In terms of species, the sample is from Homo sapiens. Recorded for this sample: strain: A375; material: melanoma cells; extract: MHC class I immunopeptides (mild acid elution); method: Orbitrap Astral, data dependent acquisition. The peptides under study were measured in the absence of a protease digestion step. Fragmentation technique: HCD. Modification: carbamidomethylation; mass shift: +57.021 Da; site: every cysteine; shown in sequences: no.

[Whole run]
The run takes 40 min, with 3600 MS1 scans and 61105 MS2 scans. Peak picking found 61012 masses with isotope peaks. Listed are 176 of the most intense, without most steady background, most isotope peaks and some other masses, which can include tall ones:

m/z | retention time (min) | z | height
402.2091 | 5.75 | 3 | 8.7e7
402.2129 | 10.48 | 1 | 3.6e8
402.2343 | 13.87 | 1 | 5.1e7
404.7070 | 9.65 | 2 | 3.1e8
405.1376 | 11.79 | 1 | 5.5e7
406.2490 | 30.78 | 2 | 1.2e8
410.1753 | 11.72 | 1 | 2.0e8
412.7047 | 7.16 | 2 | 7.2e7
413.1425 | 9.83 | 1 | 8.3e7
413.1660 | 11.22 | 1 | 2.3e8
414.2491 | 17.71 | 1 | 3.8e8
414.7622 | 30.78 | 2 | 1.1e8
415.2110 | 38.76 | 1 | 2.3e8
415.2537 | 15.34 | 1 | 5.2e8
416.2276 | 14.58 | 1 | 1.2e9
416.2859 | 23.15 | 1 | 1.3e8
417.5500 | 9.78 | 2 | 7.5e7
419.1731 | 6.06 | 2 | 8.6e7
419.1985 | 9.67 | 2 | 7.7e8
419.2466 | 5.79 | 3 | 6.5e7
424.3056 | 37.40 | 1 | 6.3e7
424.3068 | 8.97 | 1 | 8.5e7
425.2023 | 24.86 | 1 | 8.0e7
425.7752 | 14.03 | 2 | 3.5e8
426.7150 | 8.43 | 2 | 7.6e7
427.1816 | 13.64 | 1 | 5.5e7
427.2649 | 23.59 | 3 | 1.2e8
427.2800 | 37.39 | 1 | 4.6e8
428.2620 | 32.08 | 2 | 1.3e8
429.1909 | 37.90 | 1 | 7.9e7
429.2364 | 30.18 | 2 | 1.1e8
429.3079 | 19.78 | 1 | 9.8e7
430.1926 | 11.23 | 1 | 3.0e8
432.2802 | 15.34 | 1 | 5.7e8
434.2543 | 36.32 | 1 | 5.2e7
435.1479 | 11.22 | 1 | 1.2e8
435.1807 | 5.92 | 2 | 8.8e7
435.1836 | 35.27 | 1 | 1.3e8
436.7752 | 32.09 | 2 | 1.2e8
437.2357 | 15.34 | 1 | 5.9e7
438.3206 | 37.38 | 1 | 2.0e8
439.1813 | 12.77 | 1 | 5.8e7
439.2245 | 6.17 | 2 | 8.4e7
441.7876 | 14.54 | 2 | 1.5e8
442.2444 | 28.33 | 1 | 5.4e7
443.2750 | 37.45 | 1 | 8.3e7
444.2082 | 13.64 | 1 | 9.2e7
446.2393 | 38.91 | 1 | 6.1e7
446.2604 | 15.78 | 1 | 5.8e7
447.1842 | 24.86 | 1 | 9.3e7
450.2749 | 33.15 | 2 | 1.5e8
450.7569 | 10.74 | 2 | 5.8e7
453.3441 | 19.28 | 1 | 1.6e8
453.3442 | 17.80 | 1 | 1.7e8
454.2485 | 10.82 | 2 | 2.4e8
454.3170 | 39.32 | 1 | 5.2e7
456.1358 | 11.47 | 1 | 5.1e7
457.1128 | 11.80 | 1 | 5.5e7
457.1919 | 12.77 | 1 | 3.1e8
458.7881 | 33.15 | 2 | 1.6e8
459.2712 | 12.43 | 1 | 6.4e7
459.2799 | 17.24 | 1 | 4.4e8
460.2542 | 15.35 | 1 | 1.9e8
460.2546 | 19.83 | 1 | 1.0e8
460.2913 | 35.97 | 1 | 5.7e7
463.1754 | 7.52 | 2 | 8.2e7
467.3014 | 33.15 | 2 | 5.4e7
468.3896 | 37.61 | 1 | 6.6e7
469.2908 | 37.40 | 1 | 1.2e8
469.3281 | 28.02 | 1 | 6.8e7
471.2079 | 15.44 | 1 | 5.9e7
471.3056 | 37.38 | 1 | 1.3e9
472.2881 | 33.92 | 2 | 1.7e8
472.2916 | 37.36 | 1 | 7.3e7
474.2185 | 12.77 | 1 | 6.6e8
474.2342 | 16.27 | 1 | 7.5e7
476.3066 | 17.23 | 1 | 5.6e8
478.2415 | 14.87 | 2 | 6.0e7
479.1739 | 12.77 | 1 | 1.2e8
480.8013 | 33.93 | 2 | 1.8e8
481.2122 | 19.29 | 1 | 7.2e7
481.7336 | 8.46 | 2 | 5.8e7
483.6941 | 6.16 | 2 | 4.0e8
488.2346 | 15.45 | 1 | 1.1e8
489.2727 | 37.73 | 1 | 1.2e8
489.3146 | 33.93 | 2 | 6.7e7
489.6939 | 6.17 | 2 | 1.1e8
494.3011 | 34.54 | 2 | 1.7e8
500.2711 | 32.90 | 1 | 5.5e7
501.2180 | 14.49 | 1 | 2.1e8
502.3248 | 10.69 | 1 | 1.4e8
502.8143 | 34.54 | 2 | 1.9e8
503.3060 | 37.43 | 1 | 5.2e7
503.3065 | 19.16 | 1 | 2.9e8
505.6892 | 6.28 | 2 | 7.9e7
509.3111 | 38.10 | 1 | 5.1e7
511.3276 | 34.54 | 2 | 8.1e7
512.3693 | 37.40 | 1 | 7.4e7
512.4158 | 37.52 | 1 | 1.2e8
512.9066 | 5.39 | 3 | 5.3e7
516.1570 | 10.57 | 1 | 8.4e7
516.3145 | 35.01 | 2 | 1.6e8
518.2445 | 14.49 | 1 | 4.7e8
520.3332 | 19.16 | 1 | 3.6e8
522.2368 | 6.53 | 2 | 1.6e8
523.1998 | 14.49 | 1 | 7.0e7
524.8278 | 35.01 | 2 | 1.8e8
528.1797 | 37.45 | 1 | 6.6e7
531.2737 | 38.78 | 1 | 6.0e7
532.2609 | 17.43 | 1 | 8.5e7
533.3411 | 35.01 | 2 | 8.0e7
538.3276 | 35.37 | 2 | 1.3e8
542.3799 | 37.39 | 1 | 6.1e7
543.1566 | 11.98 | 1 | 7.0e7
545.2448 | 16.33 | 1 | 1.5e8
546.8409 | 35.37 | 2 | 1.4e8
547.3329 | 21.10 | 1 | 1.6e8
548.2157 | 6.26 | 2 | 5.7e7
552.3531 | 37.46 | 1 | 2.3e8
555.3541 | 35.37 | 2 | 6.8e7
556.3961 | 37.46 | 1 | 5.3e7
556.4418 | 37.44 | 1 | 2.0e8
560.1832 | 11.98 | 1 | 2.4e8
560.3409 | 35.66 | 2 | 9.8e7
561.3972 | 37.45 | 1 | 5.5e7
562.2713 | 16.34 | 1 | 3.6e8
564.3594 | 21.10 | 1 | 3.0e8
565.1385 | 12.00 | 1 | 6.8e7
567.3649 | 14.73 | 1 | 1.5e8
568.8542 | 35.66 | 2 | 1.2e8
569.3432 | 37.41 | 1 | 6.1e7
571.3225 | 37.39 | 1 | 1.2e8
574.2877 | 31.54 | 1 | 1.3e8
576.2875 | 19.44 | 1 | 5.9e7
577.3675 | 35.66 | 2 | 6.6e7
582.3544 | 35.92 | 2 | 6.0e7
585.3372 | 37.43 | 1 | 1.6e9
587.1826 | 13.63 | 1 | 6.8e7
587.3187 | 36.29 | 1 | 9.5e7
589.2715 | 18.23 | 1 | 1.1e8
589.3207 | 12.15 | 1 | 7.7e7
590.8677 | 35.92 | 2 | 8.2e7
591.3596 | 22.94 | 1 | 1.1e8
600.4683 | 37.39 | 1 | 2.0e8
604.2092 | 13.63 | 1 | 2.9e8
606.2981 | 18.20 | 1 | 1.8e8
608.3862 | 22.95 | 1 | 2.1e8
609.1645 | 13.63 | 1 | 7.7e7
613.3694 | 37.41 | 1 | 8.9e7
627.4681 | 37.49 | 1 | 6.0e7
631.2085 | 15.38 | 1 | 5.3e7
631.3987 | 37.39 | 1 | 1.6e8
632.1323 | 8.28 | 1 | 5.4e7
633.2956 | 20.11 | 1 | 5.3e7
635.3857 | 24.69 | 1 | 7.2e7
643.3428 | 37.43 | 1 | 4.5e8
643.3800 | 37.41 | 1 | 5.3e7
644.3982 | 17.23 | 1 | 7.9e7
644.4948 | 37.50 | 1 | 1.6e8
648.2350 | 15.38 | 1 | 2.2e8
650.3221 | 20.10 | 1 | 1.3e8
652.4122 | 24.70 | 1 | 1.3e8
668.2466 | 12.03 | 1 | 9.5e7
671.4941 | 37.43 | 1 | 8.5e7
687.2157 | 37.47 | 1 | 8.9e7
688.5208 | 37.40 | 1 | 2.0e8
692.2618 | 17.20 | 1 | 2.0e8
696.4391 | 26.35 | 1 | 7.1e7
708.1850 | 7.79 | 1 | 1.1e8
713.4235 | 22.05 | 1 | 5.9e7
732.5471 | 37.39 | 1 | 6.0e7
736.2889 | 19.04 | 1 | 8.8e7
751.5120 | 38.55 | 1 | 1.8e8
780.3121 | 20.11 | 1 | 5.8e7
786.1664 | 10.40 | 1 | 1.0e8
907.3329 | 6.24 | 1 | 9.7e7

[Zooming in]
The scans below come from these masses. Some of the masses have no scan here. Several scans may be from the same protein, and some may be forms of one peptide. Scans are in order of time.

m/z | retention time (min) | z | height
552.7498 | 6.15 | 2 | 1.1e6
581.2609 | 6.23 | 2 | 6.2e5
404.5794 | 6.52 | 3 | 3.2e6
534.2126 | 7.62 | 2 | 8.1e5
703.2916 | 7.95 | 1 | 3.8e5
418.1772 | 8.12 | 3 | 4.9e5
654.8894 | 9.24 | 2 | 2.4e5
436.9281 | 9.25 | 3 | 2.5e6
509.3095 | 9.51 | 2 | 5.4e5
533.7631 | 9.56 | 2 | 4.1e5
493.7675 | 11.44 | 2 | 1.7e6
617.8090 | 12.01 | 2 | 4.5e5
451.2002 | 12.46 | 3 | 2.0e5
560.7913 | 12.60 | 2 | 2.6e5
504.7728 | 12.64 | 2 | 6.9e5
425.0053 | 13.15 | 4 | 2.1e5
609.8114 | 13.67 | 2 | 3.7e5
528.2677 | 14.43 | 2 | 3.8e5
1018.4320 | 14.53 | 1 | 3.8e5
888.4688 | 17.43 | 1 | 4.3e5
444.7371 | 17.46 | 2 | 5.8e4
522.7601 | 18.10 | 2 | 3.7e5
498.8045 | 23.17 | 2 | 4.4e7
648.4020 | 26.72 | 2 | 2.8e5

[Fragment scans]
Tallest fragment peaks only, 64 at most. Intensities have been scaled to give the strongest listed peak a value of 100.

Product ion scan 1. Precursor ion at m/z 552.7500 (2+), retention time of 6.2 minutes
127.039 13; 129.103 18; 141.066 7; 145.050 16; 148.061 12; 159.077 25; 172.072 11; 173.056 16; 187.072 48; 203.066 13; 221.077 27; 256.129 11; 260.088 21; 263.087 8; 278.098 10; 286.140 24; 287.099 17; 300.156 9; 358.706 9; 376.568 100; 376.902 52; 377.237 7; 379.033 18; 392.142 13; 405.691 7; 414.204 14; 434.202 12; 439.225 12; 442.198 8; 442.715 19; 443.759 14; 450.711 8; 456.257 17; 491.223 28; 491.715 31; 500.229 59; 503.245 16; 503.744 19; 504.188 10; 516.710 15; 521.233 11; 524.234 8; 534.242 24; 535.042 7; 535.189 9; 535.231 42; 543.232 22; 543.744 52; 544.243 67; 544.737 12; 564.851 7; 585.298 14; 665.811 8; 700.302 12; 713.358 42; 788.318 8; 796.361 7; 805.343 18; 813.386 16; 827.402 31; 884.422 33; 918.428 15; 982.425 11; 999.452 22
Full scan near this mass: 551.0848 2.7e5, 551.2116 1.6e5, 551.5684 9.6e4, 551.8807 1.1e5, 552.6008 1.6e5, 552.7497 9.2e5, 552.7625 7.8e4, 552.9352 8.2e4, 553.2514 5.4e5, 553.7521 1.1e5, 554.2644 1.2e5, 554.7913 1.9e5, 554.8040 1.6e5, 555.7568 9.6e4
Interpretation: GEIREQNGDS
Reliability: almost certain, 99%
Source protein: Cytochrome b-c1 complex subunit 2, mitochondrial (UQCRC2, P22695)
Interpreted peaks:
precursor-H2O^2+i 544.243
b9^2 500.229
precursor-H2O^2 543.744
b2 187.072
b6 713.358
b8 884.422
b9-NH3^2 491.715
b7 827.402
b9-H2O^2 491.223
y2 221.077
a2 159.077
b9 999.452
y3-H2O 260.088
b8^2 442.715
y7 805.343
int. NGD 287.099
b4 456.257
int. GD 173.056
y8 918.428
b7^2 414.204
b5 585.298
y2-H2O 203.066
y4 392.142
precursor-H2O^2+2i 544.737
b8-NH3^2 434.202
int. NG 172.072
b9-NH3 982.425
y3 278.098
b3 300.156
y8-H2O^2 450.711
y7-NH3 788.318
y9^2 524.234
b7-NH3^2 405.691

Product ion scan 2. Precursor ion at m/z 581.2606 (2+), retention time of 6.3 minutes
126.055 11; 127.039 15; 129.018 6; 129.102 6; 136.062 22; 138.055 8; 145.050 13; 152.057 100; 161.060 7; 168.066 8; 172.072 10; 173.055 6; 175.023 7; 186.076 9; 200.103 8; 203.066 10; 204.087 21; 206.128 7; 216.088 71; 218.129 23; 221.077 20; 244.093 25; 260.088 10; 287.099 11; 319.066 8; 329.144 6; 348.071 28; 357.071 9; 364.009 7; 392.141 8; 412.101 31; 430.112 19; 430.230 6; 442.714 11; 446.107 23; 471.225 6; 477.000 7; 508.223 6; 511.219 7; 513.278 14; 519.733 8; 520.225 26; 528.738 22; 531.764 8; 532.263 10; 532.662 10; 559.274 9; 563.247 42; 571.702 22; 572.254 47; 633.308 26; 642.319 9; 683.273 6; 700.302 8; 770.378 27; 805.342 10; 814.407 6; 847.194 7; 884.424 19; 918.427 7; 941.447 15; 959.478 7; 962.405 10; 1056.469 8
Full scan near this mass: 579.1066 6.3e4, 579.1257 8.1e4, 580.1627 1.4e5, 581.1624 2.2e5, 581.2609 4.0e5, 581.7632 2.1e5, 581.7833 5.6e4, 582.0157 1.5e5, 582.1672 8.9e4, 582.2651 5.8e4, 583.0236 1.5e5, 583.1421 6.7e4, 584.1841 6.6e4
Against scan 1, this peptide measures about 57.02 Da heavier. Shared peaks include scan 1's y2, y4, y7 and y8. Moved by the same mass: that scan's b2 to 244.093 (b3 here), b4 to 513.278 (b5 here), b5 to 642.319 (b6 here), b6 to 770.378 (b7 here), b7 to 884.424 (b8 here).
Interpretation: GGEIREQNGDS
Reliability: almost certain, 99%
Source protein: Cytochrome b-c1 complex subunit 2, mitochondrial (UQCRC2, P22695)
Interpreted peaks:
precursor-H2O^2 572.254
b7 770.378
b10-NH3^2 520.225
b3 244.093
b10^2 528.738
y2 221.077
b8 884.424
b9 941.447
b5 513.278
int. NGD 287.099
b8^2 442.714
y7 805.342
y2-H2O 203.066
y3-H2O 260.088
b6 642.319
y4 392.141
b10 1056.469
b10-H2O^2 519.733
y8 918.427
b9^2 471.225

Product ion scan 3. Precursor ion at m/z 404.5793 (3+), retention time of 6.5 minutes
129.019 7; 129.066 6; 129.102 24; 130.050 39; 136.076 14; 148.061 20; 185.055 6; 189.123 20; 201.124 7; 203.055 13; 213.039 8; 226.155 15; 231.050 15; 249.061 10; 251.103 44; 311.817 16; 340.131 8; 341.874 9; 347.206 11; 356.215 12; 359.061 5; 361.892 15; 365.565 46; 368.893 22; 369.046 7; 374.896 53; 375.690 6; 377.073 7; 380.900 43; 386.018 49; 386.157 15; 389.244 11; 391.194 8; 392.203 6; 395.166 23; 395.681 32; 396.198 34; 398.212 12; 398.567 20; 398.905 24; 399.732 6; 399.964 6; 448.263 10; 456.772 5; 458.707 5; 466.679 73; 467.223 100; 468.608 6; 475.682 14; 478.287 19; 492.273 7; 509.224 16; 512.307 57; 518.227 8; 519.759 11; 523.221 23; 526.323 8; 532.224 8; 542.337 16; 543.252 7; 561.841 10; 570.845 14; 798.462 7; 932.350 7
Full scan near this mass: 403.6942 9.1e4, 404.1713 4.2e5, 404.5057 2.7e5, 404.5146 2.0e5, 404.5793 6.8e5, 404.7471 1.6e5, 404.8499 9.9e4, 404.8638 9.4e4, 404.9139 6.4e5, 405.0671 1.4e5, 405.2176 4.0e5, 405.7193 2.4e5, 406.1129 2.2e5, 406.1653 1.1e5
Interpretation: AGKVRGQTPKVA
Reliability: almost certain, 99%
Source protein: Ubiquitin-like FUBI-ribosomal protein eS30 fusion protein (FAU, P62861)
Interpreted peaks:
b10^2 512.307
y11^3 380.900
precursor-NH3^3 398.905
y2 189.123
y9^2 478.287
y10^2 542.337
y10^3 361.892
y11^2 570.845
b11^2 561.841
b9^2 448.263
b8 798.462
b2 129.066
b8^2 399.732

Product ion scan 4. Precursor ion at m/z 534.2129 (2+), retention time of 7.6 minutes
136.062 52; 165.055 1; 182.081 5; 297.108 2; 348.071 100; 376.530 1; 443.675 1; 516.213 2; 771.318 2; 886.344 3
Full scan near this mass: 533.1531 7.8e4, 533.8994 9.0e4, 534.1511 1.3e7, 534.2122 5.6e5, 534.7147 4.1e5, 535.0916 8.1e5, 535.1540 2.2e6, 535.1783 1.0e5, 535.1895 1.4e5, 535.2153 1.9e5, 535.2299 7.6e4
Interpretation: GPKDEDEDY
Reliability: highly likely, 90%
Source protein: Protein SCO1 homolog, mitochondrial (SCO1, O75880)
Interpreted peaks:
y1 182.081
b8 886.344
y2 297.108
b7 771.318
b8^2 443.675

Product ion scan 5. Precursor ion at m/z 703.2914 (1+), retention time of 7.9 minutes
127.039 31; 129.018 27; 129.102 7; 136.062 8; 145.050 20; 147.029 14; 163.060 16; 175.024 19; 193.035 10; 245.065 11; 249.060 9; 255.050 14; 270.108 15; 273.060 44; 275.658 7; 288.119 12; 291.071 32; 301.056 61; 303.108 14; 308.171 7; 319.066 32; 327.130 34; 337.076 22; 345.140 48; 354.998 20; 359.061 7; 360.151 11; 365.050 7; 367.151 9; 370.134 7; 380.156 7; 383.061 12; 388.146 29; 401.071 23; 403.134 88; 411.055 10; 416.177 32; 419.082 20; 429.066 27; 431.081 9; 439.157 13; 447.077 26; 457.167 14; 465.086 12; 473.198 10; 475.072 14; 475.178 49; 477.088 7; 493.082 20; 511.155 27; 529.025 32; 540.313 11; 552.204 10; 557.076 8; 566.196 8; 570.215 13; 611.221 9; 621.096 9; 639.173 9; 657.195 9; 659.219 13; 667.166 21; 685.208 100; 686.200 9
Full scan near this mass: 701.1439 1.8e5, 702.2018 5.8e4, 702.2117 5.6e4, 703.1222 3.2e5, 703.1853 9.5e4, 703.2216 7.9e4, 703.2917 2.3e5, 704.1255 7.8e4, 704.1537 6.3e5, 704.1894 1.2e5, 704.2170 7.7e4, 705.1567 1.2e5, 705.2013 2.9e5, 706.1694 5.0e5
Interpretation: [Acetyl]-ASSGAGDP
Reliability: highly likely, 85%
Source protein: Cytochrome c oxidase assembly factor 3 homolog, mitochondrial (COA3, Q9Y2R0)
Interpreted peaks:
b4 345.140
b4-H2O 327.130
b5 416.177
y3-H2O 270.108
b7-H2O 570.215
b3 288.119
b6 473.198

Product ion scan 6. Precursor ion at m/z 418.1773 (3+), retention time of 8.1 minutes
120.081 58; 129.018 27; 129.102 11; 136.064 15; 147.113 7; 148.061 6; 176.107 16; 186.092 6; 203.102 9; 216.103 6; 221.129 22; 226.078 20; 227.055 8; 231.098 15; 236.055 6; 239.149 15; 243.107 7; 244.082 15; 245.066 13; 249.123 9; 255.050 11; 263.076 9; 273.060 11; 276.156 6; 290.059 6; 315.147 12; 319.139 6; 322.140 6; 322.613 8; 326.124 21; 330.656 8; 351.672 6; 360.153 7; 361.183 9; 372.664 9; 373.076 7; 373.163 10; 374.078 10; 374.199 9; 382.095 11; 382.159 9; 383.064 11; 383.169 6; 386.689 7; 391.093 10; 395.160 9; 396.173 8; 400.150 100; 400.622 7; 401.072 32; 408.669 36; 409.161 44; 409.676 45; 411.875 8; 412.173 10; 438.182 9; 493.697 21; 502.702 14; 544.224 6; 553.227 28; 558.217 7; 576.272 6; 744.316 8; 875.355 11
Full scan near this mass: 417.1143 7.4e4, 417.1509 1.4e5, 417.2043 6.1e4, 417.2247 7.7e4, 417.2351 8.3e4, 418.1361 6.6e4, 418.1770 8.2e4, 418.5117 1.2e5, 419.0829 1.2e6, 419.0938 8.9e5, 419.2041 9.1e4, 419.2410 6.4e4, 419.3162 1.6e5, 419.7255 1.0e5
Interpretation: FTEMDSHEEK
Reliability: almost certain, 99%
Source protein: Coatomer subunit delta (ARCN1, P48444)
Interpreted peaks:
imm. F 120.081
y9^2 553.227
a2 221.129
y8-H2O^2 493.697
y8^2 502.702
y5^2 315.147
y1-H2O 129.102
y7 875.355
precursor-H2O^3 412.173
y7^2 438.182
b2 249.123
y3^2 203.102
y6^2 372.664
y6 744.316
y1 147.113
b3-H2O 360.153
y9-H2O^2 544.224
y2 276.156

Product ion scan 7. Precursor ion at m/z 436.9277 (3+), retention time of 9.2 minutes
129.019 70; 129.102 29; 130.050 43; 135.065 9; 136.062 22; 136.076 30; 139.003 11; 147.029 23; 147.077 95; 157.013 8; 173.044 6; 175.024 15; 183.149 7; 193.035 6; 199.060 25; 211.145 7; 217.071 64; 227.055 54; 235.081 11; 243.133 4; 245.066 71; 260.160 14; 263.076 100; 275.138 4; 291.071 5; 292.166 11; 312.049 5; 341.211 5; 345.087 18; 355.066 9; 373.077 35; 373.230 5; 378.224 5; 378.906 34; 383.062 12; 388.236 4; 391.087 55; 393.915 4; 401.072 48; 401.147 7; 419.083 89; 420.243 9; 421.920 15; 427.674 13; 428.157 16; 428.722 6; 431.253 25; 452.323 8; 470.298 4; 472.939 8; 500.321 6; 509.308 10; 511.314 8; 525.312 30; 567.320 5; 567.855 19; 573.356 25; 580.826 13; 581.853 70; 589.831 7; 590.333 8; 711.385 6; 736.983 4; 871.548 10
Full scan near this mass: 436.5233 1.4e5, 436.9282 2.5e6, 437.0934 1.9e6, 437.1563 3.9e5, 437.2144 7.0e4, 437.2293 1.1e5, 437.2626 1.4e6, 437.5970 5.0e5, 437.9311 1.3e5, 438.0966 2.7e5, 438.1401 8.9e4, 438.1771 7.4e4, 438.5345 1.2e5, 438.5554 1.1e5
Interpretation: YKKYQKPIIQ
Reliability: almost certain, 99%
Source protein: Beta-glucuronidase (GUSB, P08236)
Interpreted peaks:
y1 147.077
b9^2 581.853
y1-NH3 130.050
imm. Y 136.076
b8^2 525.312
y9^2 573.356
precursor-NH3^3 431.253
y2 260.160
b2 292.166
y8^2 509.308
b6^2 420.243
int. KPII 452.323
b5 711.385
y4 470.298
b2-NH3 275.138
y2-NH3 243.133

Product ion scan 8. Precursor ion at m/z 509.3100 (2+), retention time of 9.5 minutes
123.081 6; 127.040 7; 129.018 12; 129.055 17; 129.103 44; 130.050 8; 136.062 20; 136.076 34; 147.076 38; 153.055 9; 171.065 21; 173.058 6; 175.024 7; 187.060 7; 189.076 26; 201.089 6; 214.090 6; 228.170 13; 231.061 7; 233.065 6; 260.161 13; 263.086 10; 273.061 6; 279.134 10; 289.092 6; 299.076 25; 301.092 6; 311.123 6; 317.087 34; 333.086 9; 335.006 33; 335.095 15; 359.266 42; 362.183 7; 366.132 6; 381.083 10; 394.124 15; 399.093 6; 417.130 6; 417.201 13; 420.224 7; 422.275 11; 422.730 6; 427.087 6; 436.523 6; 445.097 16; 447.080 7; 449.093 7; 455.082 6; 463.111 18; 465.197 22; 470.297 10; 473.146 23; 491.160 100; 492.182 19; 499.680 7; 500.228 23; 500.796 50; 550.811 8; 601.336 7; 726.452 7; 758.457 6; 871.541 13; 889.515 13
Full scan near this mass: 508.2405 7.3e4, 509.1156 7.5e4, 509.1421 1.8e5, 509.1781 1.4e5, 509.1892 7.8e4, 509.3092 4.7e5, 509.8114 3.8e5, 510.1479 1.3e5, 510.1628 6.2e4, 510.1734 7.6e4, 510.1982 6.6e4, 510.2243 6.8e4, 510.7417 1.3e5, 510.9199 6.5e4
Relative to scan 7, the neutral mass is about 291.16 Da lighter. Shared peaks include scan 7's y1, y2 and y4. Shifted by that mass: that scan's b5 to 420.224 (b3 here).
Interpretation: KYQKPIIQ
Reliability: almost certain, 99%
Source protein: Beta-glucuronidase (GUSB, P08236)
Interpreted peaks:
precursor-NH3^2 500.796
y1 147.076
imm. Y 136.076
y7 889.515
y2 260.161
b7 871.541
y4 470.297
y1-NH3 130.050
y6 726.452
b3 420.224
b6 758.457

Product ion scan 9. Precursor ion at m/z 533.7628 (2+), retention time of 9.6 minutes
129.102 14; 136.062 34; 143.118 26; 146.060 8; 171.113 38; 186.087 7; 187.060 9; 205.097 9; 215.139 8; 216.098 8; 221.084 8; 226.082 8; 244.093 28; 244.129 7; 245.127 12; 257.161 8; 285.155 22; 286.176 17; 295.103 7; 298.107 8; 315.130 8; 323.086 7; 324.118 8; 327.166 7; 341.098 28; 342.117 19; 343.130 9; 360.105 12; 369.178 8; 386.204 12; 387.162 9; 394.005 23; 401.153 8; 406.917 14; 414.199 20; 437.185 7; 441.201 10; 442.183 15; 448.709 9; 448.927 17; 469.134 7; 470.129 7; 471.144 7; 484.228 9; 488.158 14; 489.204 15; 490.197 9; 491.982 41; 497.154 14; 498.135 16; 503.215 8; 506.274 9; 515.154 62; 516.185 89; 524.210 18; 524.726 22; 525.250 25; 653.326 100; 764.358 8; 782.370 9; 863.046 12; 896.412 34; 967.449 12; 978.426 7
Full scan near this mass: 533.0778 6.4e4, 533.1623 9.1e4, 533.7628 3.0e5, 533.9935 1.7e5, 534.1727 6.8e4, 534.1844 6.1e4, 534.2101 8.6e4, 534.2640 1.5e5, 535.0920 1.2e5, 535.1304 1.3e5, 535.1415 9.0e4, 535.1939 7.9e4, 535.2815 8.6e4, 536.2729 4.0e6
Interpretation: VANEPASHLE
Reliability: highly likely, 90%
Source protein: Beta-glucuronidase (GUSB, P08236)
Interpreted peaks:
y6 653.326
b2 171.113
y8 896.412
a2 143.118
precursor-NH3^2 525.250
b3 285.155
b4 414.199
y9 967.449
a4 386.204
y8^2 448.709
int. PASHL 506.274
y9^2 484.228
y7 782.370
int. ANE 315.130
y7-H2O 764.358
a3 257.161
y6^2 327.166

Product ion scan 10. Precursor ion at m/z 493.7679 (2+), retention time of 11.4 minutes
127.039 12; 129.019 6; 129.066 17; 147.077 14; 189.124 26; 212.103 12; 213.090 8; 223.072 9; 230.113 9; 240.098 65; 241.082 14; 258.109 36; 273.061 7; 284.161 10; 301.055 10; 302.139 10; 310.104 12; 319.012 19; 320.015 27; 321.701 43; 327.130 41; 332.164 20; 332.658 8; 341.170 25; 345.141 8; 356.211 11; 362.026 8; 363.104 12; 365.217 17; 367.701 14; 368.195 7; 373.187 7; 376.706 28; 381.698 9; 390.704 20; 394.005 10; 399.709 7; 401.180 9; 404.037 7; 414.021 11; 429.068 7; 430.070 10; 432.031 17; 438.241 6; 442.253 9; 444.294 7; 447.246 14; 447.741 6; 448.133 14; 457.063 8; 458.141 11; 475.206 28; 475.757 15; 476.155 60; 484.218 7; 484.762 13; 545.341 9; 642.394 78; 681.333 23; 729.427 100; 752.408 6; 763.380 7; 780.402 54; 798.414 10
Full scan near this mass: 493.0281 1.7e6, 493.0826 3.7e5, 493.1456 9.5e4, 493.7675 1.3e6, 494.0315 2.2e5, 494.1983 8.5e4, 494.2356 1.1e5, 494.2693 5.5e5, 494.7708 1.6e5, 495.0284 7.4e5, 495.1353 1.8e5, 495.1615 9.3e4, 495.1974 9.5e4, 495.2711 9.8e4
Interpretation: EQSPTRVLG
Reliability: highly likely, 90%
Source protein: Beta-glucuronidase (GUSB, P08236)
Interpreted peaks:
y7 729.427
y6 642.394
b2-H2O 240.098
b7-H2O 780.402
y6^2 321.701
b3-H2O 327.130
b2 258.109
y2 189.124
b6-H2O^2 341.170
b6-H2O 681.333
b7-H2O^2 390.704
y7^2 365.217
b8-H2O^2 447.246
b2-NH3 241.082
precursor-H2O^2 484.762
y7-H2O^2 356.211
b7 798.414
a2 230.113
y5 545.341
b3 345.141
y4 444.294
b7^2 399.709
b8-NH3^2 447.741

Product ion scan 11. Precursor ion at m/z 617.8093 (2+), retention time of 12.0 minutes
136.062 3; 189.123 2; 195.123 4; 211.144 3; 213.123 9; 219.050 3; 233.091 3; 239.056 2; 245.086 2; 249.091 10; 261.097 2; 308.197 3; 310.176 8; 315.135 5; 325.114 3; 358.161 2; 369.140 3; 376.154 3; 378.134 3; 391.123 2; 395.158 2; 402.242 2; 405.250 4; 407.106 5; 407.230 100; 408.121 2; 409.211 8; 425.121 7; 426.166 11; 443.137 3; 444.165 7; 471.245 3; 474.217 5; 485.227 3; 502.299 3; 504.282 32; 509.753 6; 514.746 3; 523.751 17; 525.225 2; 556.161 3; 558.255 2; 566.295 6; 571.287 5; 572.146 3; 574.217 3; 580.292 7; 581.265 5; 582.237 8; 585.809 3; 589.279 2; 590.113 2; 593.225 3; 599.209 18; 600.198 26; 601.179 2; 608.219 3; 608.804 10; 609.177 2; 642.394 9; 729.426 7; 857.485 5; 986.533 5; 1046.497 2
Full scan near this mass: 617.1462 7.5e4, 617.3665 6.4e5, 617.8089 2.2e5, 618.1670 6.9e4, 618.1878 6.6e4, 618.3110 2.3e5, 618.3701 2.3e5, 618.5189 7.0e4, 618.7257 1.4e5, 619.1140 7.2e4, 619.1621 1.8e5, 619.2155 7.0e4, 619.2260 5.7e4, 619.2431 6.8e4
Compared with scan 10, the neutral mass is about 248.08 Da heavier. The peaks in common include that scan's y2, y6 and y7. Shifted by that mass, divided by the ion's charge: scan 10's b3 to 593.225 (b5 here), b7 to 1046.497 (b9 here), b7^2 to 523.751 (b9^2 here).
Interpretation: M[Oxidation]TEQSPTRVLG
Reliability: almost certain, 99%
Source protein: Beta-glucuronidase (GUSB, P08236)
Interpreted peaks:
b9^2 523.751
b2 249.091
precursor-H2O^2 608.804
y6 642.394
y7 729.426
b10^2 580.292
y8 857.485
b10-H2O^2 571.287
y9 986.533
b8^2 474.217
precursor-CH4SO^2 585.809
b3 378.134
b5 593.225
b9-H2O^2 514.746
y2 189.123
b9 1046.497

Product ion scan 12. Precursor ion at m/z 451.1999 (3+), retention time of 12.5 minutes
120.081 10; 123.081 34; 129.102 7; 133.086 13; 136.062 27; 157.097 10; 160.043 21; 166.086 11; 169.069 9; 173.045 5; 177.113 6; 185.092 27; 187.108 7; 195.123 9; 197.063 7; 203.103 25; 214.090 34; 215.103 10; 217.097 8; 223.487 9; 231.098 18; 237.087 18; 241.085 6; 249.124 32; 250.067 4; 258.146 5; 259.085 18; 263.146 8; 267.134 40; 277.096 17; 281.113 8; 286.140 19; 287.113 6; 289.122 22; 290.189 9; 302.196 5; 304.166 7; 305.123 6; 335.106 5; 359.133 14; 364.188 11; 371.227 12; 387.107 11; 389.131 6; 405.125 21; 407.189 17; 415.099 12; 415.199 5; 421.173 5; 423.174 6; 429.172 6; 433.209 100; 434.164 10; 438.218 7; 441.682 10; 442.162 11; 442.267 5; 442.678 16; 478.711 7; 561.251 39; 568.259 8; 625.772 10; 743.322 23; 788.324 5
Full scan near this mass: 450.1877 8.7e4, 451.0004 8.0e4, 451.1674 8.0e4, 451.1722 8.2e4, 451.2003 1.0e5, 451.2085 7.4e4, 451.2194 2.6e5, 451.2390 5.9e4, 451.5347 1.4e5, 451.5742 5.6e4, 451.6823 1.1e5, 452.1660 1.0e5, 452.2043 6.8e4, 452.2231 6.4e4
Interpretation: TEMDSHEEKVF
Reliability: more likely than not, 80%
Source protein: Coatomer subunit delta (ARCN1, P48444), if the peptide is right
Interpreted peaks:
y9^2 561.251
a2 203.103
b2 231.098
y1 166.086
y10^2 625.772
imm. F 120.081
y7^2 438.218

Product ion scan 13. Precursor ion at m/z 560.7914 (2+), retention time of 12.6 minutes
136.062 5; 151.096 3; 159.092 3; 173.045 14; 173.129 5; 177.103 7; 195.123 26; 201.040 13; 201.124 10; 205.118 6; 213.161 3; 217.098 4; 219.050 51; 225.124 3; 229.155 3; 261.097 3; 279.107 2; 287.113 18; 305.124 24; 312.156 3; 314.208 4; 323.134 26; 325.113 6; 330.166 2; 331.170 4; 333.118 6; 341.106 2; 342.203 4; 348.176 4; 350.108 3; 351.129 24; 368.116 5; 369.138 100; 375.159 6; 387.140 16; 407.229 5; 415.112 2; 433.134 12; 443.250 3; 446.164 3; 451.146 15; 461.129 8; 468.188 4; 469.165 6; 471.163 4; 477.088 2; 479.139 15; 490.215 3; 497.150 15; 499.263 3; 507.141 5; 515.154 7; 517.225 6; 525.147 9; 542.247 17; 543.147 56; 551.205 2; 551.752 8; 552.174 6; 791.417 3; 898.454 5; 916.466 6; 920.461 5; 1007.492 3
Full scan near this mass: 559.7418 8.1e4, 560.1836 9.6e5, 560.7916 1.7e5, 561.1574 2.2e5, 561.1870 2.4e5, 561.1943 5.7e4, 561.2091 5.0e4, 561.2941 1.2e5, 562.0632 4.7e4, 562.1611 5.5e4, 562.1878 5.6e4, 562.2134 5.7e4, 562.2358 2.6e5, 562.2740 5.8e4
Interpretation: LSEEDKLTVS
Reliability: highly likely, 90%
Source protein: ATP synthase F(1) complex subunit beta, mitochondrial (ATP5F1B, P06576)
Interpreted peaks:
b2 201.124
b8 916.466
y2 205.118
a2 173.129
y8 920.461
b8-H2O 898.454
y9 1007.492
b3-H2O 312.156
b9-H2O^2 499.263
y7 791.417
b3 330.166

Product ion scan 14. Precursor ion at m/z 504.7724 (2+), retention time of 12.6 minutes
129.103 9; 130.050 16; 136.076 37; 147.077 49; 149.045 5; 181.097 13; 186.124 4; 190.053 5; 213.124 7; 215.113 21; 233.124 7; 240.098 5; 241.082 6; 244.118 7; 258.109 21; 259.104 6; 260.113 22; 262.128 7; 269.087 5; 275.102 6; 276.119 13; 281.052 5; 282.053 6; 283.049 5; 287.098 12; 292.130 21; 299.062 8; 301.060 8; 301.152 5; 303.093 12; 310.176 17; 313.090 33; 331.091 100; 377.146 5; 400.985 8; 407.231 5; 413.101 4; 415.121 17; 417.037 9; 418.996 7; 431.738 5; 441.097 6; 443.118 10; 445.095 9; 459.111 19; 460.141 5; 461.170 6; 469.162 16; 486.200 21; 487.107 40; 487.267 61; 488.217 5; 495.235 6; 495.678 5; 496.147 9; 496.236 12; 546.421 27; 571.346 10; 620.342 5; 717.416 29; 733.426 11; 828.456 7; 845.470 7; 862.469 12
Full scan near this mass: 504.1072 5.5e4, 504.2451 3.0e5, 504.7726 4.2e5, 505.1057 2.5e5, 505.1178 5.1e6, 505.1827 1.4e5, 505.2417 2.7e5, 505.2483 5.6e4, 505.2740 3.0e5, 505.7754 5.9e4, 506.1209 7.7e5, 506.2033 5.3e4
Interpretation: YQKSLLEQ
Reliability: almost certain, 99%
Source protein: Beta-glucuronidase (GUSB, P08236)
Interpreted peaks:
y1 147.077
imm. Y 136.076
y6 717.416
y2-H2O 258.109
b2 292.130
y1-NH3 130.050
y2 276.119
b7 862.469
b6 733.426
y7-NH3 828.456
y7 845.470
b2-NH3 275.102
b5 620.342
b7^2 431.738

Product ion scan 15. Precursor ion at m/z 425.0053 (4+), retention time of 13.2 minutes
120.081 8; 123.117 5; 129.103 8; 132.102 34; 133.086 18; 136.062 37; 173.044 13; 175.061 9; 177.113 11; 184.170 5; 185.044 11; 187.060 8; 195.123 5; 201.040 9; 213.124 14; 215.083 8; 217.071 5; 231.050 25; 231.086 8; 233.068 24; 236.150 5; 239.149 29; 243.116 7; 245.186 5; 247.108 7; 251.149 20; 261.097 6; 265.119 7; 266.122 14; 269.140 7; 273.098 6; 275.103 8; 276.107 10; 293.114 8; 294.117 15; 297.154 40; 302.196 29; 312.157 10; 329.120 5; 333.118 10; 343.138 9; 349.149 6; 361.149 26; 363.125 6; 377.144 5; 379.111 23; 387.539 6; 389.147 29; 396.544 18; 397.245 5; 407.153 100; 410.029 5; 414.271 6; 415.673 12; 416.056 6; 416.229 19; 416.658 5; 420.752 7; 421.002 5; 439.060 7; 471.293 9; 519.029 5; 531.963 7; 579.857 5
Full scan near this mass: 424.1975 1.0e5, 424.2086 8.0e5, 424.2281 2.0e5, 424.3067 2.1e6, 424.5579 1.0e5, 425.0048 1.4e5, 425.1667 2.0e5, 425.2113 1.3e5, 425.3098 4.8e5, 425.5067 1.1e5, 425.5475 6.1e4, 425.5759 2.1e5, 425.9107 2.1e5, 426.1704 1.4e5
Interpretation: unknown

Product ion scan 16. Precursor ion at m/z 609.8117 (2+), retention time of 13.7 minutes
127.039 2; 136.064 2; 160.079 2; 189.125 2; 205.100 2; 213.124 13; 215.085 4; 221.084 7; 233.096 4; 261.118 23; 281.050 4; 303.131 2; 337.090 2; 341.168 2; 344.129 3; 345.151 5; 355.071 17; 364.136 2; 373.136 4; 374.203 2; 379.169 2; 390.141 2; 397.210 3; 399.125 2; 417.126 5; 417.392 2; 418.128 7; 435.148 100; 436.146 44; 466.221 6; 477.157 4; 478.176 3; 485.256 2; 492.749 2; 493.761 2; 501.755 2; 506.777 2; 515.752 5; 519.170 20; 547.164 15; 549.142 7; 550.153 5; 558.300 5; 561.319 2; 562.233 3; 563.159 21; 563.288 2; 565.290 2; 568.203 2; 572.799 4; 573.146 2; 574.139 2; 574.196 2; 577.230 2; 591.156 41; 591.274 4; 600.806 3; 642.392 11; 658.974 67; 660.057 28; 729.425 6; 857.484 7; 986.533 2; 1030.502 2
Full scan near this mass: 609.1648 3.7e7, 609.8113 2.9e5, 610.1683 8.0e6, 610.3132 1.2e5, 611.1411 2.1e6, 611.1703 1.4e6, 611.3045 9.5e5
Compared with scan 11, this peptide measures about 16.00 Da lighter. The peaks in common include that scan's y2, y6, y7, y8 and y9. Shifted by that mass, divided by the ion's charge: that scan's b2 to 233.096, b5 to 577.230, b8^2 to 466.221, b9 to 1030.502, b9^2 to 515.752.
Interpretation: MTEQSPTRVLG
Reliability: highly likely, 90%
Source protein: Beta-glucuronidase (GUSB, P08236)
Interpreted peaks:
y6 642.392
y8 857.484
y7 729.425
b8^2 466.221
b9^2 515.752
b2-H2O 215.085
b2 233.096
b3-H2O 344.129
precursor-H2O^2 600.806
a2 205.100
b5 577.230
b9 1030.502
y9 986.533
y2 189.125
b10-H2O^2 563.288
y9-NH3^2 485.256
y9^2 493.761

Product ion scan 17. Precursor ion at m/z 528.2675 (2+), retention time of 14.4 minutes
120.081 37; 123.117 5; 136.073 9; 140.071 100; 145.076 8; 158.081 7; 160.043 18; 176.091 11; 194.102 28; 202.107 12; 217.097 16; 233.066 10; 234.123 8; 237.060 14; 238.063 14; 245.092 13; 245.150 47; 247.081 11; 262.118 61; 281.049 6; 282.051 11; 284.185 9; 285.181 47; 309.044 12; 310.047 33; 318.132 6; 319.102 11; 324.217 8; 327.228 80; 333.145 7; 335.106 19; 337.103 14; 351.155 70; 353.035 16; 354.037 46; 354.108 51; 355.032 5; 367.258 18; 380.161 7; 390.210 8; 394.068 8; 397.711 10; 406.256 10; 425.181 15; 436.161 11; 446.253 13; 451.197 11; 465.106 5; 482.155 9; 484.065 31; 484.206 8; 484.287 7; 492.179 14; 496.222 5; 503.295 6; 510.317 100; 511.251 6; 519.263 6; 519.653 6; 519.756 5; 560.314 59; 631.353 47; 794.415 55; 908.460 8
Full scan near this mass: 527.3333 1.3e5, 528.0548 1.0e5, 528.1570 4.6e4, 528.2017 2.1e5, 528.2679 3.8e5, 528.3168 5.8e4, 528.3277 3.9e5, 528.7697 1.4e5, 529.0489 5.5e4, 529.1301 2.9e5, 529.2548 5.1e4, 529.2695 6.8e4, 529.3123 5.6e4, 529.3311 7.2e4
Interpretation: FNYAGLQRS
Reliability: almost certain, 99%
Source protein: Beta-glucuronidase (GUSB, P08236)
Interpreted peaks:
b2 262.118
y5 560.314
y7 794.415
y6 631.353
imm. F 120.081
b3 425.181
b2-NH3 245.092
y7^2 397.711
imm. Y 136.073
a2 234.123
y3 390.210
y8 908.460
y4 503.295
precursor-H2O^2 519.263
b4 496.222
precursor-NH3^2 519.756

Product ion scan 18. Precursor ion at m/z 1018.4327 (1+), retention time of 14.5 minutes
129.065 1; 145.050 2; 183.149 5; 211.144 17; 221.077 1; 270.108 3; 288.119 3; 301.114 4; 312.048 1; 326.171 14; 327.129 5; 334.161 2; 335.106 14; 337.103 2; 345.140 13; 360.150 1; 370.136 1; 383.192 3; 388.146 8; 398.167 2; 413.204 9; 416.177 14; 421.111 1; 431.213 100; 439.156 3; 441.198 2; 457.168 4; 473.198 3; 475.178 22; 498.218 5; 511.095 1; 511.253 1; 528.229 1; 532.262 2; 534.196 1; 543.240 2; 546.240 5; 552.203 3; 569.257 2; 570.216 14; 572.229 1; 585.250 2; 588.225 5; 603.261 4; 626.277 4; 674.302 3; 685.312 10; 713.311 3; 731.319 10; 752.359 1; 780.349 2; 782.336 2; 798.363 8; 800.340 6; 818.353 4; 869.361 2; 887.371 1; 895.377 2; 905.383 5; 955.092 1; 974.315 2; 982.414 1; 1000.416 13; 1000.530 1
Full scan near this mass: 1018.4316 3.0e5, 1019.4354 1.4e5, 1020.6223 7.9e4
Against scan 5, this peptide measures about 315.14 Da heavier. Recurring here: scan 5's b3, b4, b5 and b6.
Interpretation: [Acetyl]-ASSGAGDPLDS
Reliability: almost certain, 99%
Source protein: Cytochrome c oxidase assembly factor 3 homolog, mitochondrial (COA3, Q9Y2R0)
Interpreted peaks:
y4 431.213
int. PL 211.144
b7-H2O 570.216
b5 416.177
int. DPL 326.171
precursor-H2O 1000.416
b4 345.140
y8 731.319
y4-H2O 413.204
b9 798.363
y9-H2O 800.340
y10 905.383
b7 588.225
y5 546.240
int. PL-CO 183.149
y9 818.353
y6 603.261
int. GAGD 301.114
int. GDPL 383.192
b3 288.119
y7 674.302
y8-H2O 713.311
b6 473.198
int. GDP 270.108
int. DPLD 441.198
b9-H2O 780.349
b10-H2O 895.377
b5-H2O 398.167
y3 334.161
y6-H2O 585.250
y10-H2O 887.371
y5-H2O 528.229
y2 221.077
int. GA 129.065

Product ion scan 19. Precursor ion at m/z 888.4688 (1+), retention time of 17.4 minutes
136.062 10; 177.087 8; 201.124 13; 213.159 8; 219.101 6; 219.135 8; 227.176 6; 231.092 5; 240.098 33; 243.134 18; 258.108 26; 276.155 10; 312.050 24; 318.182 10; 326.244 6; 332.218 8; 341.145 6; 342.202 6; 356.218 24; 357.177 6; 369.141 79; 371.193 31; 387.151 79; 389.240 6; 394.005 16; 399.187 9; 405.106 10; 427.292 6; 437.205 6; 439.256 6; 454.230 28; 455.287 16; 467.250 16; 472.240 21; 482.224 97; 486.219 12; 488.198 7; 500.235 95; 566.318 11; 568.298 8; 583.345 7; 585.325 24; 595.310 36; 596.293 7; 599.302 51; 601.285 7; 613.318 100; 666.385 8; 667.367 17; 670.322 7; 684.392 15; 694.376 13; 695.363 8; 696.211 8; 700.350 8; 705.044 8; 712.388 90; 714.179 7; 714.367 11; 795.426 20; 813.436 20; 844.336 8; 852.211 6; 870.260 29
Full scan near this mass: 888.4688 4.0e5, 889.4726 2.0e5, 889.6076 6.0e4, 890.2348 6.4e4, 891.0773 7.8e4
Interpretation: EQEILVTG
Reliability: almost certain, 99%
Source protein: ATP synthase F(1) complex subunit beta, mitochondrial (ATP5F1B, P06576)
Interpreted peaks:
b5 613.318
b4-H2O 482.224
b4 500.235
b6 712.388
b3 387.151
b5-H2O 595.310
int. QEI 371.193
b2 258.108
a5 585.325
int. EIL 356.218
a4 472.240
b7 813.436
b7-H2O 795.426
int. EI 243.134
int. EILV 455.287
a6 684.392
int. VT 201.124
b6-H2O 694.376
y3 276.155
b6-NH3 695.363
int. LV 213.159
y2 177.087
b5-NH3 596.293
int. ILV 326.244
y4 389.240
int. IL 227.176
int. ILVT 427.292

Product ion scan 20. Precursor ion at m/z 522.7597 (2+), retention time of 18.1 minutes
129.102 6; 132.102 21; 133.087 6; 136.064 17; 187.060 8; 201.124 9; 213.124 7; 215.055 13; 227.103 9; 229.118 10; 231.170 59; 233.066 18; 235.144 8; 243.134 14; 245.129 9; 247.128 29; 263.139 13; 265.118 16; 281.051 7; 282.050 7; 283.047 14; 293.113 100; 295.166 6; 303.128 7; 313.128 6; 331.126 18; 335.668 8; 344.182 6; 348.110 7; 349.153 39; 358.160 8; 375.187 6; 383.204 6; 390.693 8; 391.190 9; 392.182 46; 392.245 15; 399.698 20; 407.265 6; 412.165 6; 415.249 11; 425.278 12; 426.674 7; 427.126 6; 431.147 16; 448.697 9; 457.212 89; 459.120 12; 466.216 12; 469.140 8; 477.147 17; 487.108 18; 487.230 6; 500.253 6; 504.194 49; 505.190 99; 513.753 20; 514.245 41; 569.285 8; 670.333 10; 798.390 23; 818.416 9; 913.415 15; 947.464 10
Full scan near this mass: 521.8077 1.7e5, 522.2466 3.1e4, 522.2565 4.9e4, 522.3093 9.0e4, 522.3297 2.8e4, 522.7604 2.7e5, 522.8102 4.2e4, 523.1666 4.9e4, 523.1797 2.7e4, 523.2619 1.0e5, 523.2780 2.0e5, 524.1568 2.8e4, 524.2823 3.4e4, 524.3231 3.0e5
Interpretation: PERWTQDL
Reliability: almost certain, 99%
Source protein: Beta-glucuronidase (GUSB, P08236)
Interpreted peaks:
b7^2 457.212
precursor-NH3^2 514.245
y2 247.128
b6 798.390
y1 132.102
b6^2 399.698
precursor-H2O^2 513.753
b7 913.415
y2-H2O 229.118
y7 947.464
b5 670.333
b7-NH3^2 448.697
b6-NH3^2 391.190
y6 818.416
b2 227.103
y3-NH3 358.160
b6-H2O^2 390.693
b4 569.285
b5^2 335.668
y3 375.187
b3 383.204

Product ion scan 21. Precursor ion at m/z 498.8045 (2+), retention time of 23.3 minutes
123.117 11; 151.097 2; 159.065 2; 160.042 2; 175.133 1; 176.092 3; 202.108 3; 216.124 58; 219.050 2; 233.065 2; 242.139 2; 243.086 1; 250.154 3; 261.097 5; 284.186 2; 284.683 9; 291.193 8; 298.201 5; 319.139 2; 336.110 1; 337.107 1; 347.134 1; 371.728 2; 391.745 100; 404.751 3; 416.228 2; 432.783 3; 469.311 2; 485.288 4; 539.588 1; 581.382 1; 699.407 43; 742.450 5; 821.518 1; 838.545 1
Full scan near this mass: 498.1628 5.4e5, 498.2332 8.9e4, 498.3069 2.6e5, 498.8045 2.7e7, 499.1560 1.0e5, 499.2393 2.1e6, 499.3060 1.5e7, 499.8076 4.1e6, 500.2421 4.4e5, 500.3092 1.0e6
Interpretation: unknown

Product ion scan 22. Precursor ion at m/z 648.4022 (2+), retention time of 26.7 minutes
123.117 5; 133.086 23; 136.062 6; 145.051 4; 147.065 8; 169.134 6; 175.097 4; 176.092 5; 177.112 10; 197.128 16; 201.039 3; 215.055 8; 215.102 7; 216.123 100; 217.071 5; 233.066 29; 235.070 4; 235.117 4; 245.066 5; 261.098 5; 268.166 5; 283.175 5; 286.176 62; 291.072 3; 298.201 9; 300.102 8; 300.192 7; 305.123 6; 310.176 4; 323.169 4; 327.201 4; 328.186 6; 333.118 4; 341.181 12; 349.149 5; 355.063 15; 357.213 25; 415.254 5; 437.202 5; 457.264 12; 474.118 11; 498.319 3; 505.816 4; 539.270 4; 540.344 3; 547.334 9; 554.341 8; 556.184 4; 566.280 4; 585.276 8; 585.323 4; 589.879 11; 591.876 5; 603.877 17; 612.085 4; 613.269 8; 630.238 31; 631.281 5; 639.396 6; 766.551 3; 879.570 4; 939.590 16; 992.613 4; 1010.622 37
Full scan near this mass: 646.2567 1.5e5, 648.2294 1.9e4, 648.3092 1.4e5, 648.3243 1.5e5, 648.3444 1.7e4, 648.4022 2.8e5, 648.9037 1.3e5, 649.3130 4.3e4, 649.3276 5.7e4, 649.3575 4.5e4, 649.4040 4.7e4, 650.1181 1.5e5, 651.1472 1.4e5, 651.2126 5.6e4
Interpretation: [Acetyl]-ATLKEKLIAPVA
Reliability: almost certain, 99%
Source protein: L-lactate dehydrogenase B chain (LDHB, P07195)
Interpreted peaks:
y3 286.176
b9 1010.622
y4 357.213
b11^2 603.877
b8 939.590
b10^2 554.341
b2 215.102
a3 300.192
precursor-H2O^2 639.396
b3 328.186
y11^2 591.876
y3-H2O 268.166
b3-H2O 310.176
b9^2 505.816
b9-H2O 992.613
b5 585.323

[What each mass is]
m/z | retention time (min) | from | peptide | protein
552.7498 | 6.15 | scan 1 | GEIREQNGDS | UQCRC2
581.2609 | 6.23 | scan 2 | GGEIREQNGDS | UQCRC2
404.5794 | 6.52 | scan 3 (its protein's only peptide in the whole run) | AGKVRGQTPKVA | FAU (rests on one peptide)
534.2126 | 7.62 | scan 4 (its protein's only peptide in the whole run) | GPKDEDEDY | SCO1 (rests on one peptide)
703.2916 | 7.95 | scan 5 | [Acetyl]-ASSGAGDP | COA3
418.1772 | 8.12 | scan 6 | FTEMDSHEEK | ARCN1
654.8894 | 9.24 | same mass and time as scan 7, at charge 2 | YKKYQKPIIQ | GUSB
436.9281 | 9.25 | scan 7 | YKKYQKPIIQ | GUSB
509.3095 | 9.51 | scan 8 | KYQKPIIQ | GUSB
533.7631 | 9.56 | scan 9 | VANEPASHLE | GUSB
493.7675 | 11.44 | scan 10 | EQSPTRVLG | GUSB
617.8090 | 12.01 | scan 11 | M[Oxidation]TEQSPTRVLG | GUSB
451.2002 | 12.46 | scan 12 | TEMDSHEEKVF (uncertain) | ARCN1, if the peptide is right
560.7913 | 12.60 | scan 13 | LSEEDKLTVS | ATP5F1B
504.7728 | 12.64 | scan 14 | YQKSLLEQ | GUSB
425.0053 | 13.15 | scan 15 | not assigned | -
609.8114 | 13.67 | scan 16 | MTEQSPTRVLG | GUSB
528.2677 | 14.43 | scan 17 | FNYAGLQRS | GUSB
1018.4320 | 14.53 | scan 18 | [Acetyl]-ASSGAGDPLDS | COA3
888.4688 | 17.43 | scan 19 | EQEILVTG | ATP5F1B
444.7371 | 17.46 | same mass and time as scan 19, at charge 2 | EQEILVTG | ATP5F1B
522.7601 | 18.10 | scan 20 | PERWTQDL | GUSB
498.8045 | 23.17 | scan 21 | not assigned | -
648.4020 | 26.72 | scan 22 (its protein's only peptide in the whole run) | [Acetyl]-ATLKEKLIAPVA | LDHB (rests on one peptide)

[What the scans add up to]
- Scans 1 and 2: 2 peptides of Cytochrome b-c1 complex subunit 2, mitochondrial (UQCRC2, P22695). These scans cover residues 255-265 of its 453 residues.
- Scans 5 and 18: 2 peptides of Cytochrome c oxidase assembly factor 3 homolog, mitochondrial (COA3, Q9Y2R0). These scans cover residues 2-12 of its 106 residues.
- Scans 7, 8, 9, 10, 11, 14, 16, 17 and 20: 8 peptides of Beta-glucuronidase (GUSB, P08236). These scans cover residues 108-115, 209-217, 448-457, 529-538, 561-568 and 593-603 of its 651 residues.
- Scans 13 and 19: 2 peptides of ATP synthase F(1) complex subunit beta, mitochondrial (ATP5F1B, P06576). These scans cover residues 179-186 and 446-455 of its 529 residues.